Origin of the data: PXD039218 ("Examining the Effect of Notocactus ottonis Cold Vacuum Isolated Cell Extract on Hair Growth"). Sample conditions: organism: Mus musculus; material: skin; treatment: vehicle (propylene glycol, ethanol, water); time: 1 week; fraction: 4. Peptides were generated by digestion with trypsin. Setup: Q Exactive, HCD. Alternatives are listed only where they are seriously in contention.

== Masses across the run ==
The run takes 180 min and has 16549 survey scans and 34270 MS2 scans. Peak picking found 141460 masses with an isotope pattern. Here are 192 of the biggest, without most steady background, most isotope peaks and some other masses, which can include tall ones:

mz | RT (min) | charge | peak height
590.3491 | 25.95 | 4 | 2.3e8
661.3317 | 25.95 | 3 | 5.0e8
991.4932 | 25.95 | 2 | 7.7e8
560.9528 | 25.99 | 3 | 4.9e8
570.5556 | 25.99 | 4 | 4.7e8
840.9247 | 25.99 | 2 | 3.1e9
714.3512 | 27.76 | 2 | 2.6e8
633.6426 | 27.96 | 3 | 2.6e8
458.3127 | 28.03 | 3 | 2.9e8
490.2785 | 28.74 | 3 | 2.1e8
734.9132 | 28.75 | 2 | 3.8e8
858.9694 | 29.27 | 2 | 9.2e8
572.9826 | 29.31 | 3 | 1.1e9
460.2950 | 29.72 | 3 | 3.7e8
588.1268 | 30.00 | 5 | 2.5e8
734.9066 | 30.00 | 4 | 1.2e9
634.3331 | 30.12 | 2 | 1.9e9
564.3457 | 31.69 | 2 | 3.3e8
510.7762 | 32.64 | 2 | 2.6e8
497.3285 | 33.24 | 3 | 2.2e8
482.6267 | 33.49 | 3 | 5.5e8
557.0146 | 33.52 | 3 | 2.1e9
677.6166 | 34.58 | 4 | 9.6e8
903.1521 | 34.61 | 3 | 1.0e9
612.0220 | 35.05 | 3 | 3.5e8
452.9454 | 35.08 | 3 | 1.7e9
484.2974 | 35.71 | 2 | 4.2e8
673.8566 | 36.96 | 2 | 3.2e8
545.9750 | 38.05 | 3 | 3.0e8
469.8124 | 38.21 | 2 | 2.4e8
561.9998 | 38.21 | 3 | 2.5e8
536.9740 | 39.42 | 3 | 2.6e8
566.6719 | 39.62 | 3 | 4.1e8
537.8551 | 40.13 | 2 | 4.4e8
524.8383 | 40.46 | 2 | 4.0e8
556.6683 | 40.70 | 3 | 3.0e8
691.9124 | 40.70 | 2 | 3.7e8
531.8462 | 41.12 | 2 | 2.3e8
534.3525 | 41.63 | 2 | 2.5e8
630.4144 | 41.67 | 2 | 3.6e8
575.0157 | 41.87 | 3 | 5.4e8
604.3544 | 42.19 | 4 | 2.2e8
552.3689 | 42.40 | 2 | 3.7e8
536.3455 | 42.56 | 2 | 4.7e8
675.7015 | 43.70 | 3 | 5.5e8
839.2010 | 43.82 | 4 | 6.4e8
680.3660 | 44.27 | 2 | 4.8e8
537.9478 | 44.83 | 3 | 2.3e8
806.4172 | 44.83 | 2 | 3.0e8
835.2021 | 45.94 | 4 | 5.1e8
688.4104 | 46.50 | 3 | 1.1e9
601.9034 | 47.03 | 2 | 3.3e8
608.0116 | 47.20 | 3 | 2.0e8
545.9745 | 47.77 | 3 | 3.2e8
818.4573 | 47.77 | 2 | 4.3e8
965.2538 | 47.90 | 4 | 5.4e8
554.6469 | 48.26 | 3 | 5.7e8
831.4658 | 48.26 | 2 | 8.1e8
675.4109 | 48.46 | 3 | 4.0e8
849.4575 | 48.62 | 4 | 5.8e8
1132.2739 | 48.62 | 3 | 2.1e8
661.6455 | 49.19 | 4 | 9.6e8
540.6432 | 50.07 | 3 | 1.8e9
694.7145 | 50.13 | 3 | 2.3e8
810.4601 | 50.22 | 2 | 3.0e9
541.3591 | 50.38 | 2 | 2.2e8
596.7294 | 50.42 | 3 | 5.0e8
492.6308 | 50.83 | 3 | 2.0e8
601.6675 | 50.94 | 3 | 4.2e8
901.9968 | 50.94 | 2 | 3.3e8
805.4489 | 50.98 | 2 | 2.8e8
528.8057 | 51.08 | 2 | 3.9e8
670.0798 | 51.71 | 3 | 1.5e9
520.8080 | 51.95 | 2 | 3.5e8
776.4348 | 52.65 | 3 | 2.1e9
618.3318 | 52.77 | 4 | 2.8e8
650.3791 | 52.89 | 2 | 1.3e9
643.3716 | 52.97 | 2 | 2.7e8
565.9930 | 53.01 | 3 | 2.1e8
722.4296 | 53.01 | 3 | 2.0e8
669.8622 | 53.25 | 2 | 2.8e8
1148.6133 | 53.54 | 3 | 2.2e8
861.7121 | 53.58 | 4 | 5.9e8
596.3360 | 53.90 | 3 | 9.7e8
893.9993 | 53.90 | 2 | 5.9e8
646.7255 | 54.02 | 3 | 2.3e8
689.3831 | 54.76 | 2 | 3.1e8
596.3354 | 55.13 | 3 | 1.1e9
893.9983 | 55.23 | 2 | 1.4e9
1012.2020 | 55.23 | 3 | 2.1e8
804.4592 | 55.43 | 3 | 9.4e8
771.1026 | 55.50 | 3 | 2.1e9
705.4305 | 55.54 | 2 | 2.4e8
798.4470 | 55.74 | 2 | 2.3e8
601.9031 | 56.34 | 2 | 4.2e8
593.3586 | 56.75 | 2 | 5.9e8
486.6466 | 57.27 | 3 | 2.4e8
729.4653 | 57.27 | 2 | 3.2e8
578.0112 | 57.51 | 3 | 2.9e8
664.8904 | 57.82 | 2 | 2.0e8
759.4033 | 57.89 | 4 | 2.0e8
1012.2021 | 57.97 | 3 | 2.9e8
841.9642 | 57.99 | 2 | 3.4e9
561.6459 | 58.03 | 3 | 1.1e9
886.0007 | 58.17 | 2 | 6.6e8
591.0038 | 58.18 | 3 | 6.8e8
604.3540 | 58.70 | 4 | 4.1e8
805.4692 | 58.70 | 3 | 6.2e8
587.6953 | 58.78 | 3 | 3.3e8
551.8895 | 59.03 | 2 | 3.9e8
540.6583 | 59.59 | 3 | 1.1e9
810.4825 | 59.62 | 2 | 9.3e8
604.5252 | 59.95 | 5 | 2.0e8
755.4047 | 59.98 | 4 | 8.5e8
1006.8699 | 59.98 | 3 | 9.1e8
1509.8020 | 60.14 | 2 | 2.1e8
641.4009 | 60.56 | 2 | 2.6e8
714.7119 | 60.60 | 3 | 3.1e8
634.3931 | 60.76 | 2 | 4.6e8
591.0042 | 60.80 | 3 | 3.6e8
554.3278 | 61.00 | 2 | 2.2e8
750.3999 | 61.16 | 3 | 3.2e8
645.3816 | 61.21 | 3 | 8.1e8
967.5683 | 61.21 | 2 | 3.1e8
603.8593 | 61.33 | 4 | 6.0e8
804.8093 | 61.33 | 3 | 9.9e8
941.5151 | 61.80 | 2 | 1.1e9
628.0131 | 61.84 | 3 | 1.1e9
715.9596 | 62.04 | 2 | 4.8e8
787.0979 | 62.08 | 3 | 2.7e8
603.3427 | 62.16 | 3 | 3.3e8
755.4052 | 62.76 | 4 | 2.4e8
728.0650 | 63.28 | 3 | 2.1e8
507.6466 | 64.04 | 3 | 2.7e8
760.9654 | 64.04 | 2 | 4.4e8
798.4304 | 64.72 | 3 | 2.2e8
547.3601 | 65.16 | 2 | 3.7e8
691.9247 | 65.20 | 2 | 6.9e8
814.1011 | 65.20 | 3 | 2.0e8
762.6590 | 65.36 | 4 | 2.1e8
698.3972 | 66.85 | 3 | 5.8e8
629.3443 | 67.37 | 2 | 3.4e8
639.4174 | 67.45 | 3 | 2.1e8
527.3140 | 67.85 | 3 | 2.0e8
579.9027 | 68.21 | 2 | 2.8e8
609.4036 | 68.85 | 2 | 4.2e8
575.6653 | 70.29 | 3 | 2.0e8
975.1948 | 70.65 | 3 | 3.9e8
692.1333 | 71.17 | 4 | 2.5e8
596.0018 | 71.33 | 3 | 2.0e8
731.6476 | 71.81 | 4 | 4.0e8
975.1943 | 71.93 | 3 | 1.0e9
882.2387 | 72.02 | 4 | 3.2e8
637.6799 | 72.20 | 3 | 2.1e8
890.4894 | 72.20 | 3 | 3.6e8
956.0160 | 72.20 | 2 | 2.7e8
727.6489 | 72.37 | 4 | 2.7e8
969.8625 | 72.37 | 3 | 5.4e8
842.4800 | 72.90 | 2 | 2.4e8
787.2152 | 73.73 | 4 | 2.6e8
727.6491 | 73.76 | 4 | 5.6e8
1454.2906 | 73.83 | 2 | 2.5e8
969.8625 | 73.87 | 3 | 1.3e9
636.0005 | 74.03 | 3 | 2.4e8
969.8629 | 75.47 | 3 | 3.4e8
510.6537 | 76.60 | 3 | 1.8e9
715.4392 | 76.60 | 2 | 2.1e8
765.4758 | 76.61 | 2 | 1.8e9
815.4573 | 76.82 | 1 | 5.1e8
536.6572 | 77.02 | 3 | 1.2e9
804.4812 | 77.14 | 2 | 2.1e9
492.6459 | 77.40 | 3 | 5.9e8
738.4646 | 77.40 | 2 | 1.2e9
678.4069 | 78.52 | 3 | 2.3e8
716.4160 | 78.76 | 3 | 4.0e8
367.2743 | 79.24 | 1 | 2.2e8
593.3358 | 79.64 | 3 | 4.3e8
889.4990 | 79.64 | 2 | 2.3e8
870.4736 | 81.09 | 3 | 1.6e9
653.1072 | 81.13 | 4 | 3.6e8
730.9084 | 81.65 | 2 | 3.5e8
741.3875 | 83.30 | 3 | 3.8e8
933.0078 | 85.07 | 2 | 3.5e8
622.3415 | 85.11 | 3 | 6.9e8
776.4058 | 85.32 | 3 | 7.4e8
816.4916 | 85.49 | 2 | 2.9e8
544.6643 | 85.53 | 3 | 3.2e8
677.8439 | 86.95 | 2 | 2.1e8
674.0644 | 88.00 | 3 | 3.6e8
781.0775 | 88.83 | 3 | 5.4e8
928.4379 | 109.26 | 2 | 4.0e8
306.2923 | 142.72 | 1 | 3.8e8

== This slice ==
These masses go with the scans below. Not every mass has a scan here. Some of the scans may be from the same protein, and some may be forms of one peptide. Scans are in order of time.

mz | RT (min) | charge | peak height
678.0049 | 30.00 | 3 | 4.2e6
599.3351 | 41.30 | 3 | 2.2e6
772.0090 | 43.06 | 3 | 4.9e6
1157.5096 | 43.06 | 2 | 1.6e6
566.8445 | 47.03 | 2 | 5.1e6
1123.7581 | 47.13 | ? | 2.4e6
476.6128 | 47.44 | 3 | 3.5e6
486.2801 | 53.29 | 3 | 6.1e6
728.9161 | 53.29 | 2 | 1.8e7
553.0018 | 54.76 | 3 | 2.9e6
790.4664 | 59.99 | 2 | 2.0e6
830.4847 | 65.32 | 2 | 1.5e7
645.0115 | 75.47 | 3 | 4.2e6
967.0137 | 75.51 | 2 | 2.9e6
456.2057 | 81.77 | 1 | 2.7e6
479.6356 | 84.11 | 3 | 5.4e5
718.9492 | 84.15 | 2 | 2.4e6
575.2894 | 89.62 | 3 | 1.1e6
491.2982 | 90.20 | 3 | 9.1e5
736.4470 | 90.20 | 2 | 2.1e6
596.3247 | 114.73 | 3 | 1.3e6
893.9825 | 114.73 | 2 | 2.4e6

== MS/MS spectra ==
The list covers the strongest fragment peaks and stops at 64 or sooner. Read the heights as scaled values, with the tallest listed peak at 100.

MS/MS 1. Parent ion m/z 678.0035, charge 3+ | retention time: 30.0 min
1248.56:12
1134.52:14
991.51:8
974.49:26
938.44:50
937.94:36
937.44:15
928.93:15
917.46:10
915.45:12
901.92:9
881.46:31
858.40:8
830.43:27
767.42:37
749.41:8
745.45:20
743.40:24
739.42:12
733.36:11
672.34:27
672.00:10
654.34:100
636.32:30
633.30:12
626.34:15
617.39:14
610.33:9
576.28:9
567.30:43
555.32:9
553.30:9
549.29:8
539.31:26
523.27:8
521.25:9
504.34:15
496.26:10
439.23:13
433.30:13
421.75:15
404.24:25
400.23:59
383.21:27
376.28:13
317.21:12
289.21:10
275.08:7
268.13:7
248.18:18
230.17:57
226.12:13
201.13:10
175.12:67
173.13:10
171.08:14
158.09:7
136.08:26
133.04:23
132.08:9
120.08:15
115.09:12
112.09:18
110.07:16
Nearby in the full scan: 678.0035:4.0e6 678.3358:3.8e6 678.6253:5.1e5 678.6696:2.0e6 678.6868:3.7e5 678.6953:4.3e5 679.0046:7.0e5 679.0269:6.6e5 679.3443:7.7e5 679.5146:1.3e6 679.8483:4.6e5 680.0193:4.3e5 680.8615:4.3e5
Leading candidate: (+229.16)-SSYSLNC(+57.02)GSSGFRPQR
Confidence: 90%
Protein: Keratin-associated protein (Krtap13-1, Q8K198, Mus musculus) (or a close relative)
Ion assignments:
112.09: imm R-17
120.08: imm F
133.04: imm C(cam)
136.08: imm Y
158.09: y1-17
173.13: int(SL-28)
175.12: y1
201.13: int(SL)
226.12: int(PQ)
230.17: whole tag
275.08: int(NC(+57.02))
289.21: a1
317.21: b1
383.21: y3-17
400.23: y3
404.24: b2
496.26: y9^2+
539.31: a3
549.29: b3-18
567.30: b3
576.28: y10^2+
626.34: a4
633.30: y11^2+
636.32: b4-18
654.34: b4
672.00: precursor-18^3+
672.34: precursor-17^3+
733.36: y13^2+
739.42: a5
743.40: y6-17
749.41: b5-18
767.42: b5
830.43: y7-17
858.40: y15^2+
881.46: b6
917.46: y8-17
974.49: y9-17
991.51: y9
1134.52: y10-17
1248.56: y11-17

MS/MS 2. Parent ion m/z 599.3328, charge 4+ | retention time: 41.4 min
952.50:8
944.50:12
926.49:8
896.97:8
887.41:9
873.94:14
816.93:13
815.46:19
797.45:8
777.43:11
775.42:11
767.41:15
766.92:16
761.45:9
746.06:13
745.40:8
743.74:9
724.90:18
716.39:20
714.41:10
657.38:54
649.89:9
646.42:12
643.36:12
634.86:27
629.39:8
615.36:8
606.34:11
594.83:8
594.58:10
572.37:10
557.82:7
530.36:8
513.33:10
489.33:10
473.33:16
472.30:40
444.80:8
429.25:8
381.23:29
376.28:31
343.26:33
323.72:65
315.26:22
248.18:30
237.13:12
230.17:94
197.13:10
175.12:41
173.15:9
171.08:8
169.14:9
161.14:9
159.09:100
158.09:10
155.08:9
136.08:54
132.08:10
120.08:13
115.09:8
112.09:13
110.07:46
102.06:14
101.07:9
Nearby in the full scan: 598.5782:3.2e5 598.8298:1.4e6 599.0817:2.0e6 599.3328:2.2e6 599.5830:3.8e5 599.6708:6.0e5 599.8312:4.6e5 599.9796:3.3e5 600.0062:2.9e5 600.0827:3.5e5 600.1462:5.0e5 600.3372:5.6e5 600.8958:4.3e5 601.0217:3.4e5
Leading candidate: (+229.16)-IEQGWTYGPVRDDNK(+229.16)R picked at isotope +2
Confidence: 99%
Protein: Ryanodine receptor 1 (Ryr1, E9PZQ0, Mus musculus)
Ion assignments:
101.07: imm Q
102.06: imm E
112.09: imm R-17
136.08: imm Y
155.08: int(GP)
158.09: y1-17
159.09: imm W
169.14: int(PV-28)
175.12: y1
197.13: int(PV)
230.17: whole tag
315.26: a1
323.72: y3^2+
343.26: b1
381.23: y4^2+
429.25: y9^3+
472.30: b2
557.82: y7-17^2+
572.37: a3
594.58: precursor-17^4+
594.83: precursor-17^4+ isotope
606.34: y8-17^2+
629.39: a4
634.86: y9-17^2+
643.36: y9^2+
646.42: y3
657.38: b4
716.39: y10-17^2+
724.90: y10^2+
761.45: y4
766.92: y11-17^2+
775.42: y11^2+
873.94: b13^2+
896.97: y13^2+
926.49: b6-18
944.50: b6
952.50: y14-17^2+

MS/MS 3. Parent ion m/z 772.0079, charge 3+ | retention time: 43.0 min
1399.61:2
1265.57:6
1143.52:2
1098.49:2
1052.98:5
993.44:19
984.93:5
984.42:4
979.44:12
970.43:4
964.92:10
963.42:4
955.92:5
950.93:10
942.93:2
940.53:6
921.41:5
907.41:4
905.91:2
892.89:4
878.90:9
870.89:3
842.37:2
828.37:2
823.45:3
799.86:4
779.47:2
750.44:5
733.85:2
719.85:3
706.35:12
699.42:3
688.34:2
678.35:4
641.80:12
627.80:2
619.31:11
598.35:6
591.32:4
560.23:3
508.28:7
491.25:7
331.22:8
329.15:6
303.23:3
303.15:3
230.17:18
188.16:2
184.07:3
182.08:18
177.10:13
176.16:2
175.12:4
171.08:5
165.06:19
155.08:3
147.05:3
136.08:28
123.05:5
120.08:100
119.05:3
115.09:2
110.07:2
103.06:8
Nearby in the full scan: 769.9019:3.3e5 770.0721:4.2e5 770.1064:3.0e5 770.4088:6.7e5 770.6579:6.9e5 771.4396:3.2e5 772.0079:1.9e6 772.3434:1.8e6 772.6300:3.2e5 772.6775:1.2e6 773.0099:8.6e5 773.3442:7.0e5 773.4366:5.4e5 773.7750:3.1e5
Leading candidate: (+229.16)-TC(+57.02)QSPC(+57.02)YRPSC(+57.02)GTGSGFY
Confidence: 99%
Protein: Keratin-associated protein (Krtap13-1, Q8K198, Mus musculus) (or a close relative)
Ion assignments:
120.08: imm F
136.08: imm Y
182.08: y1
230.17: whole tag
303.23: a1
329.15: y2
331.22: b1
491.25: b2
591.32: a3
619.31: b3
641.80: b8^2+
678.35: a4
688.34: b4-18
706.35: b4
733.85: b10^2+
842.37: b12^2+
892.89: b13^2+
921.41: b14^2+
955.92: b15-18^2+
963.42: b6
964.92: b15^2+
984.42: b16-18^2+
984.93: b16-17^2+
993.44: b16^2+
1265.57: b8-17

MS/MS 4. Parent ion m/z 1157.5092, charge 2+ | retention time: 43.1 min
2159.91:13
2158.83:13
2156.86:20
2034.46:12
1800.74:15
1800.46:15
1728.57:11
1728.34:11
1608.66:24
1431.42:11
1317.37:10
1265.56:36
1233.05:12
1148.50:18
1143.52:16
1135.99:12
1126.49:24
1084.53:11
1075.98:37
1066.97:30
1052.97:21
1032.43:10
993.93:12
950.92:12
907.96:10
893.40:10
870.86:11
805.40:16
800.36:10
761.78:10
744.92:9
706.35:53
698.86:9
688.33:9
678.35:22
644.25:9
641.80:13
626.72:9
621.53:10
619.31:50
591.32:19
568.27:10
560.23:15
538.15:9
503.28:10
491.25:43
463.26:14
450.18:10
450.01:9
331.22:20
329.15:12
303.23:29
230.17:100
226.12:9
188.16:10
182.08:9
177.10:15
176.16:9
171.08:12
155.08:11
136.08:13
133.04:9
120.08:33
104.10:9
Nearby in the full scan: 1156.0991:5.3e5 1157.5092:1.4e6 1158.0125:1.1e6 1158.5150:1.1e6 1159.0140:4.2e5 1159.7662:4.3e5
The same neutral mass as scan 3, at another charge and at about the same time. The peaks in common include that scan's b1, b2, b3, b4, y1 and y2.
Leading candidate: (+229.16)-TC(+57.02)QSPC(+57.02)YRPSC(+57.02)GTGSGFY
Confidence: 90%
Protein: Keratin-associated protein (Krtap13-1, Q8K198, Mus musculus) (or a close relative)
Ion assignments:
120.08: imm F
133.04: imm C(cam)
136.08: imm Y
182.08: y1
230.17: whole tag
303.23: a1
329.15: y2
331.22: b1
463.26: a2
491.25: b2
591.32: a3
619.31: b3
678.35: a4
688.33: b4-18
706.35: b4
1066.97: b17^2+
1126.49: b7
1148.50: precursor-18^2+
1608.66: y14

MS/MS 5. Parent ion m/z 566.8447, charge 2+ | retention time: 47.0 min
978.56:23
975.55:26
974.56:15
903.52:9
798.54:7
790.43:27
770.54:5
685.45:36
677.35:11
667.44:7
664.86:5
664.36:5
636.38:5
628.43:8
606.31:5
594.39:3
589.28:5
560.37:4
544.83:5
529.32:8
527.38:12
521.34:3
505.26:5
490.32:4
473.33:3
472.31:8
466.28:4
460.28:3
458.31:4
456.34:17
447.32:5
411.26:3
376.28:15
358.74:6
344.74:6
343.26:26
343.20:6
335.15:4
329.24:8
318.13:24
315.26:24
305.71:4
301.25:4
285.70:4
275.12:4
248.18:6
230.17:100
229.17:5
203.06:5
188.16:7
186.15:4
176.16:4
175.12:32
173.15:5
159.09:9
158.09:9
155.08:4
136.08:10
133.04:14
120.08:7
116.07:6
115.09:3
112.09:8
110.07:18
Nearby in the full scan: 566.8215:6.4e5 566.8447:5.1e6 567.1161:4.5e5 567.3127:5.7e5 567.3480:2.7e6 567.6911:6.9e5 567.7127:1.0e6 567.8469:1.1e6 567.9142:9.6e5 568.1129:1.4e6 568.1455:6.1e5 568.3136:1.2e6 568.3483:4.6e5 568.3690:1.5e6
Leading candidate: (+229.16)-ILATGIC(+57.02)R
Confidence: 99%
Protein: All-trans-retinol dehydrogenase [NAD(+)] ADH7 (Adh7, Q64437, Mus musculus)
Ion assignments:
112.09: imm R-17
133.04: imm C(cam)
158.09: y1-17
175.12: y1
230.17: whole tag
315.26: a1
318.13: y2-17
335.15: y2
343.20: int(LATG)
343.26: b1
456.34: b2
505.26: y4
527.38: b3
589.28: y5-17
606.31: y5
628.43: b4
667.44: b5-18
677.35: y6
685.45: b5
770.54: a6
790.43: y7
798.54: b6

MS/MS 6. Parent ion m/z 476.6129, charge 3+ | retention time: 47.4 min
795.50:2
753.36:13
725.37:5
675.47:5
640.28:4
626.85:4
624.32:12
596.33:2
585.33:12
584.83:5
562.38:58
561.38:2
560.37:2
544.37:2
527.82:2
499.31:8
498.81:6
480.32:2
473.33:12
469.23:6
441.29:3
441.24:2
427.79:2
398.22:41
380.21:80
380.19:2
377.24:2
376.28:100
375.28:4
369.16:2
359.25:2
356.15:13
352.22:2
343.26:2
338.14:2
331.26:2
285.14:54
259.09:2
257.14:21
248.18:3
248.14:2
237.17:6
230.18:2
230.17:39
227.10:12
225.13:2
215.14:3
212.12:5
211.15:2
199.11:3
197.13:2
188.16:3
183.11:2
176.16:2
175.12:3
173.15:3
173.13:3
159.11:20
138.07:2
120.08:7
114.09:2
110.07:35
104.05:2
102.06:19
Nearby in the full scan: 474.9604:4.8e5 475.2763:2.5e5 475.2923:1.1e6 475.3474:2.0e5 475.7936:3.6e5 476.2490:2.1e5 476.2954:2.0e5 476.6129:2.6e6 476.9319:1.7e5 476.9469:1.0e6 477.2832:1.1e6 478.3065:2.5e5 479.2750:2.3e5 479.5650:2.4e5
Leading candidate: HFLPEEISVK(+229.16)
Confidence: 99%
Protein: Heat shock protein beta-6 (Hspb6, Q5EBG6, Mus musculus)
Ion assignments:
102.06: imm E
110.07: imm H
120.08: imm F
199.11: int(PE-28)
211.15: int(LP)
227.10: int(PE)
230.17: whole tag
248.14: b4^2+
257.14: a2
259.09: int(EE)
285.14: b2
338.14: int(PEE-18)
356.15: int(PEE)
359.25: y1-17
376.28: y1
380.21: b3-18
398.22: b3
469.23: int(LPEE)
544.37: y3-18
562.38: y3
596.33: a5
624.32: b5
675.47: y4
725.37: a6
753.36: b6

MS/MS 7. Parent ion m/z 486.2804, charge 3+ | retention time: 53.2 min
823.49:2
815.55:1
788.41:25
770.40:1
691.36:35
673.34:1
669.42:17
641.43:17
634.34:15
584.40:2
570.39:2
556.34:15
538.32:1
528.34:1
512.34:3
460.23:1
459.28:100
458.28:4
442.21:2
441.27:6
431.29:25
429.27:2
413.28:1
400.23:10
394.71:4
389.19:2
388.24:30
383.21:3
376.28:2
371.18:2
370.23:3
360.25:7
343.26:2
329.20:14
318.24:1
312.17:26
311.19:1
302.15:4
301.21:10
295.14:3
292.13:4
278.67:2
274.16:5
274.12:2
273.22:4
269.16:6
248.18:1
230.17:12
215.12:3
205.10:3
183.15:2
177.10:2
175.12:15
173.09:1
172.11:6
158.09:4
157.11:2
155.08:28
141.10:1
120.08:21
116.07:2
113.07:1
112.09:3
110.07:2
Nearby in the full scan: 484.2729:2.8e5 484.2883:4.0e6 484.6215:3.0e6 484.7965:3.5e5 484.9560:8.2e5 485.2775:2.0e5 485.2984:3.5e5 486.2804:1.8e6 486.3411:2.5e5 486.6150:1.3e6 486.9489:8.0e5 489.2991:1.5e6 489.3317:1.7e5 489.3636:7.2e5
Leading candidate: (+229.16)-ASAPLPGFSAPGR
Confidence: 99%
Protein: Heat shock protein beta-6 (Hspb6, Q5EBG6, Mus musculus)
Ion assignments:
112.09: imm R-17
120.08: imm F
155.08: int(PG)
157.11: y1-18
158.09: y1-17
175.12: y1
177.10: int(GF-28)
205.10: int(GF)
215.12: y2-17
230.17: whole tag
273.22: a1
274.12: int(GFS-18)
292.13: int(GFS)
301.21: b1
302.15: int(PGF)
311.19: y3-18
312.17: y3-17
329.20: y3
360.25: a2
370.23: b2-18
383.21: y4-17
388.24: b2
389.19: int(PGFS)
394.71: y8^2+
400.23: y4
431.29: a3
441.27: b3-18
459.28: b3
528.34: a4
538.32: b4-18
556.34: b4
634.34: y6
641.43: a5
669.42: b5
673.34: y7-18
691.36: y7
770.40: y8-18
788.41: y8
823.49: b7

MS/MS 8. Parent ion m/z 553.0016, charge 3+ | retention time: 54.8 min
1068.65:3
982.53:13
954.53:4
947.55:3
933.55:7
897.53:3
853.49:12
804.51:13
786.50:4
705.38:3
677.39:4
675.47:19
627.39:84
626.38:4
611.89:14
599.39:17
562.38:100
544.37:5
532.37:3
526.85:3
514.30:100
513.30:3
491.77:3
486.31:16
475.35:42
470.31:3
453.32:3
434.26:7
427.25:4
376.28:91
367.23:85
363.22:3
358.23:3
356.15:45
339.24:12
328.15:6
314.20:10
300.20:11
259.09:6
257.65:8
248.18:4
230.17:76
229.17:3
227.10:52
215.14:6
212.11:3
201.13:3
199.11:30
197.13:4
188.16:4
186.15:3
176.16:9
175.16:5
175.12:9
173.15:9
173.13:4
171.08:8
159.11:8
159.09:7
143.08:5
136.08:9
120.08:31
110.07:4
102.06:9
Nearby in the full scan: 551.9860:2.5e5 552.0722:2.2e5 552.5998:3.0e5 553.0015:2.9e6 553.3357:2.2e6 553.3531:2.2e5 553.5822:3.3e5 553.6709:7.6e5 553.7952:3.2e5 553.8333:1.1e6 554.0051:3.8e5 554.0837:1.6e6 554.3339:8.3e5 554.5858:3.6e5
Compared with scan 6, the neutral mass is about 229.17 Da heavier. The peaks in common include that scan's y1, y3 and y4. Shifted by that mass: that scan's b2 to 514.30, b3 to 627.39, b5 to 853.49, b6 to 982.53.
Leading candidate: (+229.16)-HFLPEEISVK(+229.16)
Confidence: 99%
Protein: Heat shock protein beta-6 (Hspb6, Q5EBG6, Mus musculus)
Ion assignments:
102.06: imm E
110.07: imm H
120.08: imm F
173.13: int(IS-28)
199.11: int(PE-28)
201.13: int(IS)
227.10: int(PE)
230.17: whole tag
257.65: b2^2+
259.09: int(EE)
314.20: b3^2+
339.24: a1
356.15: int(PEE)
367.23: b1
376.28: y1
427.25: b5^2+
475.35: y2
486.31: a2
491.77: b6^2+
514.30: b2
544.37: y3-18
562.38: y3
599.39: a3
627.39: b3
675.47: y4
786.50: y5-18
804.51: y5
853.49: b5
933.55: y6
954.53: a6
982.53: b6

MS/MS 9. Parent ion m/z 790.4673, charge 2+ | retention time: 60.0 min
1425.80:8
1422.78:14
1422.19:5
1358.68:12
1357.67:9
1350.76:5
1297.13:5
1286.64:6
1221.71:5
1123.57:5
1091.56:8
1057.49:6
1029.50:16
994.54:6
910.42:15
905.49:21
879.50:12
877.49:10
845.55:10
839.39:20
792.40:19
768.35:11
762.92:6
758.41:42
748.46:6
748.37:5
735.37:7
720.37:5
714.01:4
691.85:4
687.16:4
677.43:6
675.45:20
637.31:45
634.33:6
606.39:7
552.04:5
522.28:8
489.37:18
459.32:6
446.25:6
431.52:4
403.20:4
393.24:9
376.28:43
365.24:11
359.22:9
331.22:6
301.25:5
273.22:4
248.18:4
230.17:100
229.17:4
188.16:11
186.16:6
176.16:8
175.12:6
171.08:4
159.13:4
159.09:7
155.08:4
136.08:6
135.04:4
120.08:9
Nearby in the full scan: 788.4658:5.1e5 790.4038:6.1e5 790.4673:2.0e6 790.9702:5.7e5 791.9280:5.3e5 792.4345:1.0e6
Leading candidate: (+229.16)-ESTSTGIWLK(+229.16)
Confidence: 99%
Protein: Macrophage colony-stimulating factor 1 receptor (Csf1r, P09581, Mus musculus)
Ion assignments:
159.09: imm W
230.17: whole tag
331.22: a1
359.22: b1
376.28: y1
446.25: b2
489.37: y2
634.33: b4
675.45: y3
735.37: b5
792.40: b6
845.55: y5
877.49: a7
905.49: b7
1091.56: b8
1221.71: y9
Likely interfering peptide: (+229.16)-YEDMAAFM(+15.99)K(+229.16) (2+, m/z 790.41): b2 522.28, b3 637.31, b4 768.35, b5 839.39, b6 910.42, b7 1057.49

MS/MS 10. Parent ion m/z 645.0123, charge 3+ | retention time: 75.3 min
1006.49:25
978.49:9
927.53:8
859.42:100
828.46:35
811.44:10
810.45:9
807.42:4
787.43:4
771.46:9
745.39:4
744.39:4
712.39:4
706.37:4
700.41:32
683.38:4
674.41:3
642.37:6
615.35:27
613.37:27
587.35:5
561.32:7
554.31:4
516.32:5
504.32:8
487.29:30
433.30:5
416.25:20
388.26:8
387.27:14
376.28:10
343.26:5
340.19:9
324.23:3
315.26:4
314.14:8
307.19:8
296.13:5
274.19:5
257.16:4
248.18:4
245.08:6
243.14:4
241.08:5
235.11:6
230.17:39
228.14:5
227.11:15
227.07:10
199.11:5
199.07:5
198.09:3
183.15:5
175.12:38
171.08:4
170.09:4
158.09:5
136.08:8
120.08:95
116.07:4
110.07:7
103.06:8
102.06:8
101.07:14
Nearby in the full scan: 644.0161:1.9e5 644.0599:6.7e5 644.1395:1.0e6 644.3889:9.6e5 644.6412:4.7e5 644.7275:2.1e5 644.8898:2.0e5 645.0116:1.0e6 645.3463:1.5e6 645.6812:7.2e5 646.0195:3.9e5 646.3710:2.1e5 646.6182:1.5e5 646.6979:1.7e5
Leading candidate: (+229.16)-WAQEDFVQSPELVR
Confidence: 99%
Protein: Ryanodine receptor 1 (Ryr1, E9PZQ0, Mus musculus)
Ion assignments:
101.07: imm Q
102.06: imm E
120.08: imm F
158.09: y1-17
175.12: y1
199.11: int(PE-28)
227.07: int(ED-18)
227.11: int(PE)
228.14: int(VQ)
230.17: whole tag
243.14: int(EL)
245.08: int(ED)
257.16: y2-17
274.19: y2
296.13: int(SPE-18)
307.19: y5^2+
314.14: int(SPE)
340.19: int(PEL)
387.27: y3
388.26: a1
416.25: b1
487.29: b2
516.32: y4
587.35: a3
613.37: y5
615.35: b3
683.38: y6-17
700.41: y6
744.39: b4
810.45: y7-18
811.44: y7-17
828.46: y7
859.42: b5
927.53: y8
978.49: a6
1006.49: b6

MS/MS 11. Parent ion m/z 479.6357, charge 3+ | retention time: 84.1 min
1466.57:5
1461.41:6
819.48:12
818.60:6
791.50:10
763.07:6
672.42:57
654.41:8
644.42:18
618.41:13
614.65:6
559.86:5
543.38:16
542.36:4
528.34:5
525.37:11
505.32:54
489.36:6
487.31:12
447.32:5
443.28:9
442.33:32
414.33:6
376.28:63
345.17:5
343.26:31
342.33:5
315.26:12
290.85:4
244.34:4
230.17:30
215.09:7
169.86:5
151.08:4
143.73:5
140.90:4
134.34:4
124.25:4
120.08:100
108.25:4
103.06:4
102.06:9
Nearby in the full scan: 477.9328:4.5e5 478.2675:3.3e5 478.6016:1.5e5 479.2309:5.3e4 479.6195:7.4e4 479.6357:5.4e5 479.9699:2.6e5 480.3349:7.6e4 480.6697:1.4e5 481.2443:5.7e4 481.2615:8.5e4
Leading candidate: (+229.16)-LVTEFLEK(+229.16)
Confidence: 99%
Protein: All-trans-retinol dehydrogenase [NAD(+)] ADH7 (Adh7, Q64437, Mus musculus)
Ion assignments:
102.06: imm E
120.08: imm F
230.17: whole tag
315.26: a1
343.26: b1
376.28: y1
414.33: a2
442.33: b2
487.31: y2-18
505.32: y2
525.37: b3-18
543.38: b3
618.41: y3
644.42: a4
654.41: b4-18
672.42: b4
791.50: a5
819.48: b5

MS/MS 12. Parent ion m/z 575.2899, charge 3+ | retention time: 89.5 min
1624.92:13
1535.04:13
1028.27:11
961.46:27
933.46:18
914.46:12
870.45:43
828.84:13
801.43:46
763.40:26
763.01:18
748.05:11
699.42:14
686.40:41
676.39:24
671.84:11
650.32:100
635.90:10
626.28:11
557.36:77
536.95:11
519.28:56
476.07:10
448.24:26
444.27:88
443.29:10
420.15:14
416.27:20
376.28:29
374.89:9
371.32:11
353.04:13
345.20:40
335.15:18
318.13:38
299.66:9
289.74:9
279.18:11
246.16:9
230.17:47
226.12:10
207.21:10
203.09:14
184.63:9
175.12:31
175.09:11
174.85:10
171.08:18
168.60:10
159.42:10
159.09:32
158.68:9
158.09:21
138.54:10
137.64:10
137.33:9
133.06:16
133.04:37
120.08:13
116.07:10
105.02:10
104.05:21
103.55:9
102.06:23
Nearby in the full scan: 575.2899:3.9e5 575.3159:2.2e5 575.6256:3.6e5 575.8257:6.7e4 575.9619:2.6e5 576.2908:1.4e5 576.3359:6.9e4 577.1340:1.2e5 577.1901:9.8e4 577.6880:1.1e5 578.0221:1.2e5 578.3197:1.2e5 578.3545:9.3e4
Leading candidate: (+229.16)-DVIEDC(+57.02)LMALC(+57.02)R
Confidence: 99%
Protein: Ryanodine receptor 1 (Ryr1, E9PZQ0, Mus musculus)
Ion assignments:
102.06: imm E
104.05: imm M
133.04: imm C(cam)
158.09: y1-17
175.09: int(MA-28)
175.12: y1
203.09: int(MA)
230.17: whole tag
318.13: y2-17
335.15: y2
345.20: b1
416.27: a2
444.27: b2
448.24: y3
519.28: y4
557.36: b3
650.32: y5
686.40: b4
763.40: y6
801.43: b5
933.46: a6
961.46: b6

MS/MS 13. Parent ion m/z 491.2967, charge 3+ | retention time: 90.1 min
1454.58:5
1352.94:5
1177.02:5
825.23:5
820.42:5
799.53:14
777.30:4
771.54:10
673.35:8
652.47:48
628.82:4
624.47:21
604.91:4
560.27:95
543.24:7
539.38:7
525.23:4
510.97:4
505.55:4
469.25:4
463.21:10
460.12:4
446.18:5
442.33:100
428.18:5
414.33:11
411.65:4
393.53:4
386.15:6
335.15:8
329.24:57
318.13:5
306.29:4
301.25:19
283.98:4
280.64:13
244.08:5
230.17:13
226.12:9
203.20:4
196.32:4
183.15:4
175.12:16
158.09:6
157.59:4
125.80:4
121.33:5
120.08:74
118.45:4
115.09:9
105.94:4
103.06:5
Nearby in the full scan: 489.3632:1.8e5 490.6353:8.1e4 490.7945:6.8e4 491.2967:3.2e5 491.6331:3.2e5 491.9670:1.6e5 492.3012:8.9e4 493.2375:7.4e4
Leading candidate: (+229.16)-VIPLFLPQC(+57.02)R
Confidence: 99%
Protein: All-trans-retinol dehydrogenase [NAD(+)] ADH7 (Adh7, Q64437, Mus musculus)
Ion assignments:
120.08: imm F
158.09: y1-17
175.12: y1
226.12: int(PQ)
230.17: whole tag
280.64: y4^2+
301.25: a1
318.13: y2-17
329.24: b1
335.15: y2
386.15: int(PQC(+57.02))
414.33: a2
442.33: b2
446.18: y3-17
463.21: y3
539.38: b3
543.24: y4-17
560.27: y4
624.47: a4
652.47: b4
673.35: y5
771.54: a5
799.53: b5
820.42: y6

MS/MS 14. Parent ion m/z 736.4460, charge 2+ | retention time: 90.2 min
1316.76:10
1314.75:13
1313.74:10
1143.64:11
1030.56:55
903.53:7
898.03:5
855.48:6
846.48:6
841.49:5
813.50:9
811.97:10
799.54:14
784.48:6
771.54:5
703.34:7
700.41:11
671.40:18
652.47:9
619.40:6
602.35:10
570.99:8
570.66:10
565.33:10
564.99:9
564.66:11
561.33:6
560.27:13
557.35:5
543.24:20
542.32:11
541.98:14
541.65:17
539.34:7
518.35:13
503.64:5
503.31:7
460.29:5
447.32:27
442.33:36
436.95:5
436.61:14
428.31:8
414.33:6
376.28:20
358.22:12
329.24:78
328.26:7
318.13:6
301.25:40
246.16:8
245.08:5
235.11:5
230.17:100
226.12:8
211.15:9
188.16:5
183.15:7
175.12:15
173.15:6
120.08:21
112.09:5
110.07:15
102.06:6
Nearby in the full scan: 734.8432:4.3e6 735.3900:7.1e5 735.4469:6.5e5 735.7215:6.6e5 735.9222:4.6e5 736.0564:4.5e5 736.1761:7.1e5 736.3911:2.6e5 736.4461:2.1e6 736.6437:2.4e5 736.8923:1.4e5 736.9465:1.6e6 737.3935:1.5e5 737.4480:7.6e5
Same neutral mass as scan 13, in a different charge state and at about the same time. Shared peaks include scan 13's b1, b2, b4, b5, y1 and y4.
Leading candidate: (+229.16)-VIPLFLPQC(+57.02)R
Confidence: 99%
Protein: All-trans-retinol dehydrogenase [NAD(+)] ADH7 (Adh7, Q64437, Mus musculus)
Ion assignments:
112.09: imm R-17
120.08: imm F
175.12: y1
230.17: whole tag
301.25: a1
318.13: y2-17
329.24: b1
358.22: int(PLF)
414.33: a2
442.33: b2
543.24: y4-17
560.27: y4
652.47: b4
771.54: a5
799.54: b5
1030.56: y8
1143.64: y9

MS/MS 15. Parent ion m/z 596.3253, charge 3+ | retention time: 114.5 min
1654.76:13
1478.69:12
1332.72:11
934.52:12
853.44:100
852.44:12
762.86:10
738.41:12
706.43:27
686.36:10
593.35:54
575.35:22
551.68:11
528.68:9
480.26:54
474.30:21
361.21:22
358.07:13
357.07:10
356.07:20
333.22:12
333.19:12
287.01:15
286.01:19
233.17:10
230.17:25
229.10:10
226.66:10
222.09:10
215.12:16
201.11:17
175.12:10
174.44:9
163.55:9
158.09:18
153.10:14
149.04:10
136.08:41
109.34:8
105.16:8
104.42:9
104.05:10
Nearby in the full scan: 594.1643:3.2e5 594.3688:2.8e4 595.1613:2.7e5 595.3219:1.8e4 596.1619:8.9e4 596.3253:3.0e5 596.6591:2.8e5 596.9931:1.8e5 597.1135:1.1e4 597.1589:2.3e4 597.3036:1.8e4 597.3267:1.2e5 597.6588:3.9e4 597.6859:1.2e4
Leading candidate: (+229.16)-MLTYDPMLLFTGR
Confidence: 99%
Protein: All-trans-retinol dehydrogenase [NAD(+)] ADH7 (Adh7, Q64437, Mus musculus)
Ion assignments:
104.05: imm M
136.08: imm Y
158.09: y1-17
175.12: y1
201.11: int(PM-28)
215.12: y2-17
229.10: int(PM)
230.17: whole tag
333.19: y3
333.22: a1
361.21: b1
474.30: b2
480.26: y4
575.35: b3
593.35: y5
706.43: y6
738.41: b4
853.44: b5
934.52: y8

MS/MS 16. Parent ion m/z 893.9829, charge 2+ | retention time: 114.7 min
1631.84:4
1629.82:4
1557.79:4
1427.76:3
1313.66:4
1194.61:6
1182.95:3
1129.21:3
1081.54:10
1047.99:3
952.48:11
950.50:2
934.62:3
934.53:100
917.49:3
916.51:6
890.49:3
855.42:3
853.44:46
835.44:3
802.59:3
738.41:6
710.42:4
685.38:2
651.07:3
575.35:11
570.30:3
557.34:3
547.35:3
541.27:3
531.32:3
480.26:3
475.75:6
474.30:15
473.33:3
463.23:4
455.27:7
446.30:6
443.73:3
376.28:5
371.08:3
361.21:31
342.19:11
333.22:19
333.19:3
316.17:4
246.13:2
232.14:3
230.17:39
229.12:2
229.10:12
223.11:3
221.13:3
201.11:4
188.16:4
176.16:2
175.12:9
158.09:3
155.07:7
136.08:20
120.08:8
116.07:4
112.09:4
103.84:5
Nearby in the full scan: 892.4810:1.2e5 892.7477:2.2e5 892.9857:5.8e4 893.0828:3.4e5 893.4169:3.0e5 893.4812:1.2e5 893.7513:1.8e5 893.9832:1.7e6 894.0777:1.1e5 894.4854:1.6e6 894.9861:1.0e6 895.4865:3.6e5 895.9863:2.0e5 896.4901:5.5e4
Same neutral mass as scan 15, at another charge and at about the same time. Recurring here: that scan's b2, b3, b4, b5, y1, y3, y4 and y8.
Leading candidate: (+229.16)-MLTYDPMLLFTGR
Confidence: 99%
Protein: All-trans-retinol dehydrogenase [NAD(+)] ADH7 (Adh7, Q64437, Mus musculus)
Ion assignments:
112.09: imm R-17
120.08: imm F
136.08: imm Y
158.09: y1-17
175.12: y1
201.11: int(PM-28)
229.10: int(PM)
230.17: whole tag
232.14: y2
316.17: y3-17
333.19: y3
333.22: a1
342.19: int(PML)
361.21: b1
446.30: a2
455.27: int(PMLL)
463.23: y4-17
474.30: b2
480.26: y4
547.35: a3
557.34: b3-18
575.35: b3
710.42: a4
738.41: b4
853.44: b5
916.51: y8-18
917.49: y8-17
934.53: y8
950.50: b6
1081.54: b7
1194.61: b8
1313.66: y11

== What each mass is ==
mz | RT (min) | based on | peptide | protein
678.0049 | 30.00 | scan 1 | (+229.16)-SSYSLNC(+57.02)GSSGFRPQR | Krtap13-1 (or a close relative)
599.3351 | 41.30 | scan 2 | (+229.16)-IEQGWTYGPVRDDNK(+229.16)R picked at isotope +2 | Ryr1
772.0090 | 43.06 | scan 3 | (+229.16)-TC(+57.02)QSPC(+57.02)YRPSC(+57.02)GTGSGFY | Krtap13-1 (or a close relative)
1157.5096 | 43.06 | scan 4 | (+229.16)-TC(+57.02)QSPC(+57.02)YRPSC(+57.02)GTGSGFY | Krtap13-1 (or a close relative)
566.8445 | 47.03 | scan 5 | (+229.16)-ILATGIC(+57.02)R | Adh7
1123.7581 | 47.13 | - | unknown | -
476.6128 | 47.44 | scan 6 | HFLPEEISVK(+229.16) | Hspb6
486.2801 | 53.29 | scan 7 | (+229.16)-ASAPLPGFSAPGR | Hspb6
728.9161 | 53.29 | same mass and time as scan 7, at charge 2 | (+229.16)-ASAPLPGFSAPGR | Hspb6
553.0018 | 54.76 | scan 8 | (+229.16)-HFLPEEISVK(+229.16) | Hspb6
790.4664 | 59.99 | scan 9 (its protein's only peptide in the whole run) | (+229.16)-ESTSTGIWLK(+229.16) | Csf1r (rests on one peptide)
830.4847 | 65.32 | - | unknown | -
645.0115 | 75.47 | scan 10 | (+229.16)-WAQEDFVQSPELVR | Ryr1
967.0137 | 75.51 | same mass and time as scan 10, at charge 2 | (+229.16)-WAQEDFVQSPELVR | Ryr1
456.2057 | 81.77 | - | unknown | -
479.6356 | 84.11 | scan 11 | (+229.16)-LVTEFLEK(+229.16) | Adh7
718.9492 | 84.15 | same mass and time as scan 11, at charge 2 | (+229.16)-LVTEFLEK(+229.16) | Adh7
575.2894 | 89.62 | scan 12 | (+229.16)-DVIEDC(+57.02)LMALC(+57.02)R | Ryr1
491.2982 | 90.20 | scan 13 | (+229.16)-VIPLFLPQC(+57.02)R | Adh7
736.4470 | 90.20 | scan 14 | (+229.16)-VIPLFLPQC(+57.02)R | Adh7
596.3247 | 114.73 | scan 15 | (+229.16)-MLTYDPMLLFTGR | Adh7
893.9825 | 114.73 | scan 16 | (+229.16)-MLTYDPMLLFTGR | Adh7

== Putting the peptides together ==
- Scans 1, 3 and 4: 2 peptides of Keratin-associated protein (Krtap13-1, Q8K198, Mus musculus). These scans cover residues 116-131 and 151-168 of its 168 residues.
- Scans 2, 10 and 12: 3 peptides of Ryanodine receptor 1 (Ryr1, E9PZQ0, Mus musculus). These scans cover residues 888-903, 2106-2119 and 2602-2613 of its 5035 residues.
- Scans 5, 11, 13, 14, 15 and 16: 4 peptides of All-trans-retinol dehydrogenase [NAD(+)] ADH7 (Adh7, Q64437, Mus musculus). These scans cover residues 41-48, 90-99, 300-312 and 331-338 of its 374 residues.
- Scans 6, 7 and 8: 2 peptides of Heat shock protein beta-6 (Hspb6, Q5EBG6, Mus musculus). These scans cover residues 15-27 and 82-91 of its 162 residues.